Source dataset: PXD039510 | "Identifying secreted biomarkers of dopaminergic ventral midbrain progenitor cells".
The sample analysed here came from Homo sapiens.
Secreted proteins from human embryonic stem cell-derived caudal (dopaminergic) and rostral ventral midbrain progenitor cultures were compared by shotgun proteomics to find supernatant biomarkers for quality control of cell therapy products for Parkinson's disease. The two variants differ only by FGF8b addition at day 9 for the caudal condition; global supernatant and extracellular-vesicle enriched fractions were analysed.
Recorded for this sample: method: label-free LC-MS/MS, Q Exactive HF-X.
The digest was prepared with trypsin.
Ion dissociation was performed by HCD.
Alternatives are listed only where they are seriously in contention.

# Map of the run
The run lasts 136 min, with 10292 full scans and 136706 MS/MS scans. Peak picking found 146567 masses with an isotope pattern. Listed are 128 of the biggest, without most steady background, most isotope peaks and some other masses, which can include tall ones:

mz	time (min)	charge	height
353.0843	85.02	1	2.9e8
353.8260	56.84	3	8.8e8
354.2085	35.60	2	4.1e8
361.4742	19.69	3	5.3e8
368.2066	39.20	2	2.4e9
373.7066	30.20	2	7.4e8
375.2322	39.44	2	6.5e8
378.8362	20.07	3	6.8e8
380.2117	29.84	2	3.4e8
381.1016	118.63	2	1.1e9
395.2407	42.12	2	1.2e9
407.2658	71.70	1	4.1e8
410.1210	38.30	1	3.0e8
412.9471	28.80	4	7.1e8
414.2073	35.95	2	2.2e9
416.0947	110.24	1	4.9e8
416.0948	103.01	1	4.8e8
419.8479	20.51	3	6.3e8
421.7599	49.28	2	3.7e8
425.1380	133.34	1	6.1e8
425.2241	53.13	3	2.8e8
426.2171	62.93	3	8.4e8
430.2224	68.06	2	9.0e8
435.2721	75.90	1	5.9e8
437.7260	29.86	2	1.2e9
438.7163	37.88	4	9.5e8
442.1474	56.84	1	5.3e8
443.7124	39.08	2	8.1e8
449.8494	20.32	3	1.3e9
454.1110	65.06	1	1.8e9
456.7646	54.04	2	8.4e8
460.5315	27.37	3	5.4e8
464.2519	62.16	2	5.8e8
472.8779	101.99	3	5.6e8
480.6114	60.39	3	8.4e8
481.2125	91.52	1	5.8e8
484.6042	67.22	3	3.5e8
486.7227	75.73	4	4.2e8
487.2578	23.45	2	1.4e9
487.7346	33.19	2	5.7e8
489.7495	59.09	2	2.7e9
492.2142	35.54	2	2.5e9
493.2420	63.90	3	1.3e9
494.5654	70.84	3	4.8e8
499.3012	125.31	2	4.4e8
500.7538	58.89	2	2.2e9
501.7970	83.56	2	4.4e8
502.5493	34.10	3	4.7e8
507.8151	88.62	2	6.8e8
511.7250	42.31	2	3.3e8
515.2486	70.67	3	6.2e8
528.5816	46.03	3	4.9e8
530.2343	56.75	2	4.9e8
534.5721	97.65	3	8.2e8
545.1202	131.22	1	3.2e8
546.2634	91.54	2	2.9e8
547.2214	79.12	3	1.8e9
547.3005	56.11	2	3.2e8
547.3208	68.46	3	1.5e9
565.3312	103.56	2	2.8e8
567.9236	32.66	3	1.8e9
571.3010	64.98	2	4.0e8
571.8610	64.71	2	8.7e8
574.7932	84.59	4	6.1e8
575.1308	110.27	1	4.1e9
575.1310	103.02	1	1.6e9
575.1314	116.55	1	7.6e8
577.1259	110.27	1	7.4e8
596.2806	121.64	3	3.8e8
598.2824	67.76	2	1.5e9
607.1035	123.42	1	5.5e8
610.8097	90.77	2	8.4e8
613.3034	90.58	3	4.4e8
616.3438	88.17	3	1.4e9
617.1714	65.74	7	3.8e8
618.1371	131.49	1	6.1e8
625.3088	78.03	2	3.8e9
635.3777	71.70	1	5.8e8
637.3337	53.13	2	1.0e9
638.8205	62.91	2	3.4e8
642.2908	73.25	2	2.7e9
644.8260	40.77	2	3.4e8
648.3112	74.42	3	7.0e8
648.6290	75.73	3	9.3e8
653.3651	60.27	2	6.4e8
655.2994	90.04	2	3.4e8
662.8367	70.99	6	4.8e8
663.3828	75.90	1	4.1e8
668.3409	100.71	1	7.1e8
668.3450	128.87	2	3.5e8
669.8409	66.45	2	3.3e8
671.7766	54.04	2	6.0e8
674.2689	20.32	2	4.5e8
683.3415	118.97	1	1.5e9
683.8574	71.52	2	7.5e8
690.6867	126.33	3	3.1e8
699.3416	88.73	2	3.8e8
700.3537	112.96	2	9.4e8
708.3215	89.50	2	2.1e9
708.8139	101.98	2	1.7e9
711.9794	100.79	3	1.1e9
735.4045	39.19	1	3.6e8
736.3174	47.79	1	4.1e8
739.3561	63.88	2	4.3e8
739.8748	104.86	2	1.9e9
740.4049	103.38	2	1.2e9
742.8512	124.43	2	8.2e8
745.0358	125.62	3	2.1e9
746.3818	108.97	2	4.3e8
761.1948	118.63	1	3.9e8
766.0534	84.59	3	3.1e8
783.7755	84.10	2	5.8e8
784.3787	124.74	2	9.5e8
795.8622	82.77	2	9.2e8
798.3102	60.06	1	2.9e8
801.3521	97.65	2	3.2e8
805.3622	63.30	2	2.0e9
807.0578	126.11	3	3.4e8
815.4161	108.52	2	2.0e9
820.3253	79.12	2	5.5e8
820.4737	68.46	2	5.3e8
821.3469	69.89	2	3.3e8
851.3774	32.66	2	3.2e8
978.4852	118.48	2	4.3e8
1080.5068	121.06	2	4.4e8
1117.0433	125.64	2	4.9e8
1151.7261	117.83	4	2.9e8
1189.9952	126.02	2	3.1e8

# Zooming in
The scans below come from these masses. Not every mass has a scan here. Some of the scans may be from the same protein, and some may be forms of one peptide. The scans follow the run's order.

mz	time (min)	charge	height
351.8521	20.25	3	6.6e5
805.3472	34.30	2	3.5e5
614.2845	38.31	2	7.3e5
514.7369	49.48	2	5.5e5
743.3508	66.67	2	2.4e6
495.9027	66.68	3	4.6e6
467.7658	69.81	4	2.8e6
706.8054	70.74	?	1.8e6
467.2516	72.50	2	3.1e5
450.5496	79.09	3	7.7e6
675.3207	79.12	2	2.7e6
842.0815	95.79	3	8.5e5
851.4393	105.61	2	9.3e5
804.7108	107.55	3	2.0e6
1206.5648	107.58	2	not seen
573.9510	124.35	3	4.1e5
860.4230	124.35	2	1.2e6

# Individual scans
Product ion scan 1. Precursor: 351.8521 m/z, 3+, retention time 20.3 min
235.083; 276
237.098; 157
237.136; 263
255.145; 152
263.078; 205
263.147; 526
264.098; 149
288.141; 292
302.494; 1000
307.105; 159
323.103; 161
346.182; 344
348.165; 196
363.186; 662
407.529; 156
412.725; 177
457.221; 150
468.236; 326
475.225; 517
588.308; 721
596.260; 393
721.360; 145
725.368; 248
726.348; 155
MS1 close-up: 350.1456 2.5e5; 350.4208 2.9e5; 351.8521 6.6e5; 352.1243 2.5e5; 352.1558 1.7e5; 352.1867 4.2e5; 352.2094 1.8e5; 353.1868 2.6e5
Sequence: TQVHLEGNR
How sure: 99%
Alternative assignments: none
From: Protein sidekick-2 (SDK2, Q58EX2)
Fragment matches: int VH at 237.136; y_3 at 346.182; y_6++ at 363.186; y_7++ at 412.725; y_8-NH3++ at 468.236; y_4 at 475.225; y_5 at 588.308; y_6 at 725.368

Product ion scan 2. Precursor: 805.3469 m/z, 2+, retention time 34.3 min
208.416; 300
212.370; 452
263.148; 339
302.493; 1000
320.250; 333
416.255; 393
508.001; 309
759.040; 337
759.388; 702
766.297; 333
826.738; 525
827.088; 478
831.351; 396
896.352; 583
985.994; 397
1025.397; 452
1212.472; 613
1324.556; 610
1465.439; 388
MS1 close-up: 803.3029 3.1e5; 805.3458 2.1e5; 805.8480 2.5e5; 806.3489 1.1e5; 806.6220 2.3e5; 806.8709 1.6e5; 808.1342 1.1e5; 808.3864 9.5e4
Sequence: TPSLDAEGSNC(+119.00)PATK
How sure: 35%
Alternative assignments: none
From: Agrin (AGRN, O00468), if the peptide is right
Fragment matches: y_4 at 416.255; y_8 at 896.352; y_9 at 1025.397; y_12 at 1324.556

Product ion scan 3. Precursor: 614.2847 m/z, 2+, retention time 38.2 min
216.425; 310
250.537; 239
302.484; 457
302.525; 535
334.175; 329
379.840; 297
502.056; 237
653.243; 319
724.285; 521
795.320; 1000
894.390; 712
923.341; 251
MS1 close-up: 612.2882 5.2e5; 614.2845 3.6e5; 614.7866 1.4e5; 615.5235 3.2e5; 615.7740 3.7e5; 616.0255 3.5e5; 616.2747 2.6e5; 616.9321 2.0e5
Sequence: GLYVAAQGAC(+119.00)R
How sure: 35%
Alternative assignments: none
From: Agrin (AGRN, O00468), if the peptide is right
Fragment matches: b_3 at 334.175; y_5 at 653.243; y_6 at 724.285; y_7 at 795.320; y_8 at 894.390

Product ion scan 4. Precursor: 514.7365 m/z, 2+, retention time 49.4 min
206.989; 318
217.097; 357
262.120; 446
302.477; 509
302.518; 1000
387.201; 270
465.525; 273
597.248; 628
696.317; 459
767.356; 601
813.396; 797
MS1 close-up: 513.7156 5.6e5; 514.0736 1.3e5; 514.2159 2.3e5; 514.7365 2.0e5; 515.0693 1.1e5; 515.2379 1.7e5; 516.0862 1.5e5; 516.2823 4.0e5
Sequence: FNAVC(+119.00)LSR
How sure: 40%
Alternative assignments: none
From: Agrin (AGRN, O00468), if the peptide is right
Fragment matches: b_2 at 262.120; y_4 at 597.248; y_5 at 696.317; y_6 at 767.356

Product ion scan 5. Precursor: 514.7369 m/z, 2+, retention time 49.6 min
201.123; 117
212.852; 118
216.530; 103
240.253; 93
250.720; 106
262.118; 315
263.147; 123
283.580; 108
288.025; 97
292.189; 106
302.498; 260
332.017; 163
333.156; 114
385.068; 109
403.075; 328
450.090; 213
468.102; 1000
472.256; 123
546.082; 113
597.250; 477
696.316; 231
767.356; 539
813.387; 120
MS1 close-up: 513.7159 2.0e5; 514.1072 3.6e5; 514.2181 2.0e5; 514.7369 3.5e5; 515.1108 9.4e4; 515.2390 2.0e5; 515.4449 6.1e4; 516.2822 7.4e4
Sequence: FNAVC(+119.00)LSR
How sure: 40%
Alternative assignments: none
From: Agrin (AGRN, O00468), if the peptide is right
Fragment matches: b_2 at 262.118; b_3 at 333.156; y_4 at 597.250; y_5 at 696.316; y_6 at 767.356

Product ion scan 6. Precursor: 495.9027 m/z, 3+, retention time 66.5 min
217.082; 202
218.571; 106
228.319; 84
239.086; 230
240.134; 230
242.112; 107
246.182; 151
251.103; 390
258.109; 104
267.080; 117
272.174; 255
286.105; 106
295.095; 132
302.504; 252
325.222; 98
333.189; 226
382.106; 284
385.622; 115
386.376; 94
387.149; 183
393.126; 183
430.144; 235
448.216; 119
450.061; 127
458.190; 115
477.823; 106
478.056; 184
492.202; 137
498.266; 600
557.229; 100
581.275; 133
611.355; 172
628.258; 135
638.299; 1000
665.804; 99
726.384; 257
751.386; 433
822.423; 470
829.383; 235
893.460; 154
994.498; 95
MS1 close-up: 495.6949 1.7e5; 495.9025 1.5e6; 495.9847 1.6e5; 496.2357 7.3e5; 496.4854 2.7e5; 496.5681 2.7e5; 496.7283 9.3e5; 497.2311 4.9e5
Sequence: STSESTAALGC(+119.00)LVK
How sure: 90%
Alternative assignments: none
From: Immunoglobulin heavy constant gamma 2 (IGHG2, P01859) (or a close relative)
Fragment matches: y_2 at 246.182; b_3-H2O at 258.109; b_4-H2O at 387.149; int LGC(+119.00) at 393.126; y_4 at 581.275; y_5 at 638.299; y_6 at 751.386; y_7 at 822.423; y_8 at 893.460; y_9 at 994.498

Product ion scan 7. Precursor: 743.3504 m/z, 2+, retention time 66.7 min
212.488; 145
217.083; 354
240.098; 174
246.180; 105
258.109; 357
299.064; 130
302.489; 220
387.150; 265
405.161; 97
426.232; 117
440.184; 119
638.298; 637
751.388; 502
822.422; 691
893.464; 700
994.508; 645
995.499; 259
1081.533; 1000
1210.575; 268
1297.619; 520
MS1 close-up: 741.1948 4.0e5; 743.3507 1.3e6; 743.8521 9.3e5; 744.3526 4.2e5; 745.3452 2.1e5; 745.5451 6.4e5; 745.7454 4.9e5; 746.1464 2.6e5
Same neutral mass as scan 6, at another charge and at about the same time. Shared peaks include that scan's y_2, y_5, y_6, y_7, y_8 and y_9.
Sequence: STSESTAALGC(+119.00)LVK
How sure: 85%
Alternative assignments: none
From: Immunoglobulin heavy constant gamma 2 (IGHG2, P01859) (or a close relative)
Fragment matches: int SE at 217.083; y_2 at 246.180; b_3-H2O at 258.109; b_4-H2O at 387.150; b_4 at 405.161; y_5 at 638.298; y_6 at 751.388; y_7 at 822.422; y_8 at 893.464; y_9 at 994.508; y_10 at 1081.533; y_11 at 1210.575; y_12 at 1297.619

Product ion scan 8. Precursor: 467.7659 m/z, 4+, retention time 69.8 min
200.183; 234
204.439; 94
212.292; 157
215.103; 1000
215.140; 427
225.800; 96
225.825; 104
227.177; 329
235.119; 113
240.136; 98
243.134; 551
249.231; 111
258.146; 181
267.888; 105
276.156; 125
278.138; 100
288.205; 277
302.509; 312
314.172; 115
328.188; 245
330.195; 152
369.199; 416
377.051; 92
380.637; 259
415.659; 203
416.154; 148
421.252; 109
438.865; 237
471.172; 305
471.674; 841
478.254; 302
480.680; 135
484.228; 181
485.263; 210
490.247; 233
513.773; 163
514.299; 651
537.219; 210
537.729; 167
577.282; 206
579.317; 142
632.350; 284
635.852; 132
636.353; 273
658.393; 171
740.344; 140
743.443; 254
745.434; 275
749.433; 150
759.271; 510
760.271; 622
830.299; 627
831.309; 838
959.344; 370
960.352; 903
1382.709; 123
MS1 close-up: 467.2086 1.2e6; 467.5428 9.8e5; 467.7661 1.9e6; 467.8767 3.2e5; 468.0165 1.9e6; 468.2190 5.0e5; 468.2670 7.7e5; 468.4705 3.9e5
Sequence: HPLHLLEDAVTKPELR
How sure: 99%
Alternative assignments: none
From: Agrin (AGRN, O00468)
Fragment matches: b_2 at 235.119; b_4++ at 243.134; y_2 at 288.205; b_3-H2O at 330.195; b_8++ at 478.254; b_4 at 485.263; b_9++ at 513.773; y_4 at 514.299; y_10++ at 579.317; y_11++ at 635.852; y_6 at 743.443

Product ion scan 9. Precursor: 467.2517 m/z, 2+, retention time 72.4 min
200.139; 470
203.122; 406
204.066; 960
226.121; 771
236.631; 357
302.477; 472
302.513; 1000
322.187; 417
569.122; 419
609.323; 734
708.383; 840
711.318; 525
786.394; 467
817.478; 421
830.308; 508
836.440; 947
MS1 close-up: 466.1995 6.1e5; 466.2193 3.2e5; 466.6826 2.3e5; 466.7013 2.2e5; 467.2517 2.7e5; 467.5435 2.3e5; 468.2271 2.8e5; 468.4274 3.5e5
Sequence: PQVTWFR
How sure: 98%
Alternative assignments: none
From: Protein sidekick-2 (SDK2, Q58EX2) (or a close relative)
Fragment matches: b_2 at 226.121; y_2 at 322.187; y_4 at 609.323; y_5 at 708.383; y_6 at 836.440

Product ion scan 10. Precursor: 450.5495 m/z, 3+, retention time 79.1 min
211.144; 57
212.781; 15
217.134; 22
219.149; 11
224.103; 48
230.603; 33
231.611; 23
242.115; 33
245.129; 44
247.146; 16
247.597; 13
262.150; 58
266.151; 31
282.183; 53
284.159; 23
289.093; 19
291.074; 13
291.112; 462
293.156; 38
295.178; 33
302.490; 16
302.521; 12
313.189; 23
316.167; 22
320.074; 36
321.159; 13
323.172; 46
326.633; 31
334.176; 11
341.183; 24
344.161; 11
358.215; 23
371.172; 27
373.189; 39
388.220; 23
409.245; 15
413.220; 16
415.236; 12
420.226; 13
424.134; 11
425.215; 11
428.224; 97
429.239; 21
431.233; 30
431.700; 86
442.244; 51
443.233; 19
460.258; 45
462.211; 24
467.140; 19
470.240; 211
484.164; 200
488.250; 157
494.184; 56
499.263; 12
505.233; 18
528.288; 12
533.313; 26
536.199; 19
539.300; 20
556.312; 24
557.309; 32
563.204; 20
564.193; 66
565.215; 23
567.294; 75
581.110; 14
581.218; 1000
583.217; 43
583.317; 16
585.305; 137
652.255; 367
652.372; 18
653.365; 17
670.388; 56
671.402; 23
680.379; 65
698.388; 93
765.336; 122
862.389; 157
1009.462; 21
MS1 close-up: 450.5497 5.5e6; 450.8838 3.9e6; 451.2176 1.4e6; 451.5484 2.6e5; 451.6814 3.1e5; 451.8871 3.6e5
Sequence: GPSVFPLAPC(+119.00)SR
How sure: 90%
Alternative assignments: none
From: Immunoglobulin heavy constant gamma 2 (IGHG2, P01859) (or a close relative)
Fragment matches: int PL at 211.144; int FP-CO at 217.134; int VF-CO at 219.149; b_3-H2O at 224.103; b_3 at 242.115; int FP at 245.129; int VF at 247.146; y_2 at 262.150; int PSV-H2O at 266.151; int PLA at 282.183; int PSV at 284.159; y_4++ at 291.112; a_4 at 313.189; int SVF-H2O at 316.167; int PC(+119.00) at 320.074; b_4-H2O at 323.172; y_5++ at 326.633; int SVF at 334.176; b_4 at 341.183; int FPL at 358.215; int PSVF at 431.233; y_7++ at 431.700; a_5 at 460.258; y_3-NH3 at 467.140; b_5-H2O at 470.240; y_3 at 484.164; b_5 at 488.250; y_8++ at 505.233; a_6 at 557.309; y_4-H2O at 563.204; y_4-NH3 at 564.193; b_6-H2O at 567.294; y_4 at 581.218; b_6 at 585.305; y_5 at 652.255; a_7 at 670.388; b_7-H2O at 680.379; b_7 at 698.388; y_6 at 765.336; y_7 at 862.389; y_8 at 1009.462

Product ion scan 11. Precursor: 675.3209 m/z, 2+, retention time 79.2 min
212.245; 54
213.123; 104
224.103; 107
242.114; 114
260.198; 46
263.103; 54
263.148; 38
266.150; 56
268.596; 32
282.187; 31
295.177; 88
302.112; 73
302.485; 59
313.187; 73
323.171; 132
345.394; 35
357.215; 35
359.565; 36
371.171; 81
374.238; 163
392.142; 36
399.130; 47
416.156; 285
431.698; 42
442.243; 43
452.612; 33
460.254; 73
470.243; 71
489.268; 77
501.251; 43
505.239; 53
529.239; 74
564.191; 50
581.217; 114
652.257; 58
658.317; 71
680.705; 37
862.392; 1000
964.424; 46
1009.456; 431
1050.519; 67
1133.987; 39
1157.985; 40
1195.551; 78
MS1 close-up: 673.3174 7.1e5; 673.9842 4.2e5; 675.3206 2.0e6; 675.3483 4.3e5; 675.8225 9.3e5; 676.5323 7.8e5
The same neutral mass as scan 10, in a different charge state and at about the same time. Shared peaks include that scan's b_3, y_4, y_5, y_7, y_7++, y_8 and y_8++.
Sequence: GPSVFPLAPC(+119.00)SR
How sure: 85%
Alternative assignments: none
From: Immunoglobulin heavy constant gamma 2 (IGHG2, P01859) (or a close relative)
Fragment matches: b_3-H2O at 224.103; b_3 at 242.114; b_4-H2O at 323.171; y_7++ at 431.698; b_5-H2O at 470.243; y_8++ at 505.239; y_4-NH3 at 564.191; y_4 at 581.217; y_5 at 652.257; y_7 at 862.392; y_8 at 1009.456; y_10 at 1195.551

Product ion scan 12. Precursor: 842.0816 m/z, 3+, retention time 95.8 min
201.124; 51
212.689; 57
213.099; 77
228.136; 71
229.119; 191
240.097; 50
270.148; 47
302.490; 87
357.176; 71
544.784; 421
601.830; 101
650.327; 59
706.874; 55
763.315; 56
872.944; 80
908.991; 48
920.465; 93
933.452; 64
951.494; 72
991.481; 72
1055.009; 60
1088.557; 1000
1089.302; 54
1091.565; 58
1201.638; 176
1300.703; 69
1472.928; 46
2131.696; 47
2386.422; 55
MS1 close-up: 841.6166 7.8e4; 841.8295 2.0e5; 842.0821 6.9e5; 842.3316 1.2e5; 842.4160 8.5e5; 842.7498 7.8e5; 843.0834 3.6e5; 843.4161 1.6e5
Sequence: LDSTSGGYWEQVIPAGGRPPAATGH
How sure: 90%
Alternative assignments: none
From: Multiple epidermal growth factor-like domains protein 8 (MEGF8, Q7Z7M0)
Fragment matches: a_2 at 201.124; y_2 at 213.099; int QV at 228.136; b_2 at 229.119; int EQV at 357.176; y_12++ at 544.784; y_7 at 650.327; b_8-H2O at 763.315; y_10 at 920.465; y_12 at 1088.557; y_13 at 1201.638; y_14 at 1300.703

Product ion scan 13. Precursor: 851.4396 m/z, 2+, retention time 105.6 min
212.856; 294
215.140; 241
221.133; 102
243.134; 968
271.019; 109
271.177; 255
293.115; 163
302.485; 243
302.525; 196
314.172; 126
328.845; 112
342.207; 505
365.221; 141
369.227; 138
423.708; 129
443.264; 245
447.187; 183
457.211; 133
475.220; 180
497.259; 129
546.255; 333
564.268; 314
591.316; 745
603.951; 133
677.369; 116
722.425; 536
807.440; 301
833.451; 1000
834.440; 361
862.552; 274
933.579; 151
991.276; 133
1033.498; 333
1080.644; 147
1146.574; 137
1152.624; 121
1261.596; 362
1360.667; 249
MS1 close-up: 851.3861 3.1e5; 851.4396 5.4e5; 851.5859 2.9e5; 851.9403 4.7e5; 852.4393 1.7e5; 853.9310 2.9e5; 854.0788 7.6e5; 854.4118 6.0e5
Sequence: IEVVDINDNVPEFAK
How sure: 99%
Alternative assignments: none
From: Protocadherin beta-2 (PCDHB2, Q9Y5E7)
Fragment matches: a_2 at 215.140; b_2 at 243.134; int VVD at 314.172; b_3 at 342.207; y_3 at 365.221; y_5 at 591.316; y_9 at 1033.498; y_10 at 1146.574; y_11 at 1261.596; y_12 at 1360.667

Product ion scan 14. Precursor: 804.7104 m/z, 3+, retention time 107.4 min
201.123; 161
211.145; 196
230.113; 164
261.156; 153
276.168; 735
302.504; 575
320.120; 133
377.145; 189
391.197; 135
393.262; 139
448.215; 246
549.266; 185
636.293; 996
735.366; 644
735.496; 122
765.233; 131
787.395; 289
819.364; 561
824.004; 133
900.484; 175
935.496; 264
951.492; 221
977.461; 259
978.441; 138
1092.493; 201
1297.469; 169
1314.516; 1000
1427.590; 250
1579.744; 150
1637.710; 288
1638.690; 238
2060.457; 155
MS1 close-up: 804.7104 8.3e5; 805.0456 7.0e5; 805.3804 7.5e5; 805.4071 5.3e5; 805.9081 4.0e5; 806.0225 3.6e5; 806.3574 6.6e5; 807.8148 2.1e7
Sequence: VVISGFGDPLIC(+119.00)DNQVSTGDTR
How sure: 90%
Alternative assignments: none
From: Agrin (AGRN, O00468)
Fragment matches: int IS at 201.123; int PL at 211.145; y_2 at 276.168; int GFGD at 377.145; y_3 at 391.197; y_4 at 448.215; y_5 at 549.266; y_6 at 636.293; y_7 at 735.366; y_14++ at 819.364; y_9 at 977.461; y_10 at 1092.493; y_11-NH3 at 1297.469; y_11 at 1314.516; y_12 at 1427.590; y_14 at 1637.710

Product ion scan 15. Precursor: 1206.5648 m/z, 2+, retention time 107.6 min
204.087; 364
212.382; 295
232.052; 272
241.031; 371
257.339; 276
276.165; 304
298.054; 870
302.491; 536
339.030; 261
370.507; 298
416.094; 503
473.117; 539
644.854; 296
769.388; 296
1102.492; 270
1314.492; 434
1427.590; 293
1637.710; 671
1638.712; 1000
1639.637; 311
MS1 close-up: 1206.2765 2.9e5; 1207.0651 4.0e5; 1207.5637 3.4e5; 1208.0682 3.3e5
Sequence: VVISGFGDPLIC(+119.00)DNQVSTGDTR
How sure: 35%
Alternative assignments: none
From: Agrin (AGRN, O00468), if the peptide is right
Fragment matches: y_2 at 276.165; y_11 at 1314.492; y_12 at 1427.590; y_14 at 1637.710; y_14 13C at 1638.712

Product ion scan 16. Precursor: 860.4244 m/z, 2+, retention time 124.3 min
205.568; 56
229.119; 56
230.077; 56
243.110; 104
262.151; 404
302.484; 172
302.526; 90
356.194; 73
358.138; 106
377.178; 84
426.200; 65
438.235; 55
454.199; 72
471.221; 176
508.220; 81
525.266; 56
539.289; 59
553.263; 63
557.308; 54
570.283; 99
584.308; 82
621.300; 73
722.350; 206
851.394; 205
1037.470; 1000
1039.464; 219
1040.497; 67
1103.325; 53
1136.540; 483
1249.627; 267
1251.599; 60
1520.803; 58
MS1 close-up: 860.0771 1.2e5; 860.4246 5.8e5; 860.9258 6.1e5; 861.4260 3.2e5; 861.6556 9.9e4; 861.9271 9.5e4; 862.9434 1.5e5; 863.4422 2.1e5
Sequence: LDGGQLVWETLMDSR
How sure: 99%
Alternative assignments: none
From: Multiple epidermal growth factor-like domains protein 8 (MEGF8, Q7Z7M0)
Fragment matches: b_2 at 229.119; int DGG at 230.077; int GGQ at 243.110; y_2 at 262.151; int GGQL at 356.194; int DGGQ at 358.138; y_3 at 377.178; y_7++ at 426.200; b_5-NH3 at 454.199; b_5 at 471.221; y_4 at 508.220; b_6 at 584.308; y_5 at 621.300; y_6 at 722.350; y_7 at 851.394; y_8 at 1037.470; y_9 at 1136.540; y_10 at 1249.627

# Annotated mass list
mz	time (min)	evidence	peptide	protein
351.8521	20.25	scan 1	TQVHLEGNR	SDK2
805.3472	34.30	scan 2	TPSLDAEGSNC(+119.00)PATK (only a guess)	AGRN, if the peptide is right
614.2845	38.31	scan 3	GLYVAAQGAC(+119.00)R (only a guess)	AGRN, if the peptide is right
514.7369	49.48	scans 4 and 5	FNAVC(+119.00)LSR (only a guess)	AGRN, if the peptide is right
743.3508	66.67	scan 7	STSESTAALGC(+119.00)LVK	IGHG2 (or a close relative)
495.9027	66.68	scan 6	STSESTAALGC(+119.00)LVK	IGHG2 (or a close relative)
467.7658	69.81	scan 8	HPLHLLEDAVTKPELR	AGRN
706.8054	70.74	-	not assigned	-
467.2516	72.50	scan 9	PQVTWFR	SDK2 (or a close relative)
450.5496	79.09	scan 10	GPSVFPLAPC(+119.00)SR	IGHG2 (or a close relative)
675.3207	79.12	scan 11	GPSVFPLAPC(+119.00)SR	IGHG2 (or a close relative)
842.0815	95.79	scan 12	LDSTSGGYWEQVIPAGGRPPAATGH	MEGF8
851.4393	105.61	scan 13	IEVVDINDNVPEFAK	PCDHB2
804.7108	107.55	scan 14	VVISGFGDPLIC(+119.00)DNQVSTGDTR	AGRN
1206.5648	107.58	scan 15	VVISGFGDPLIC(+119.00)DNQVSTGDTR (only a guess)	AGRN, if the peptide is right
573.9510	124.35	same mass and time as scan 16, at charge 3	LDGGQLVWETLMDSR	MEGF8
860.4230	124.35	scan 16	LDGGQLVWETLMDSR	MEGF8

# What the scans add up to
- Scans 1 and 9: 2 peptides of Protein sidekick-2 (SDK2, Q58EX2). These scans cover residues 35-43 and 143-149 of its 2172 residues. 1 of the peptides could also come from a close relative.
- Scans 6, 7, 10 and 11: 2 peptides of Immunoglobulin heavy constant gamma 2 (IGHG2, P01859). These scans cover residues 5-30 of its 395 residues. Each could also come from a close relative.
- Scans 8 and 14: 2 peptides of Agrin (AGRN, O00468). These scans cover residues 92-113 and 2048-2063 of its 2068 residues. Scans 2, 3, 4, 5 and 15 may belong here too.
- Scans 12 and 16: 2 peptides of Multiple epidermal growth factor-like domains protein 8 (MEGF8, Q7Z7M0). These scans cover residues 368-392 and 1484-1498 of its 2845 residues.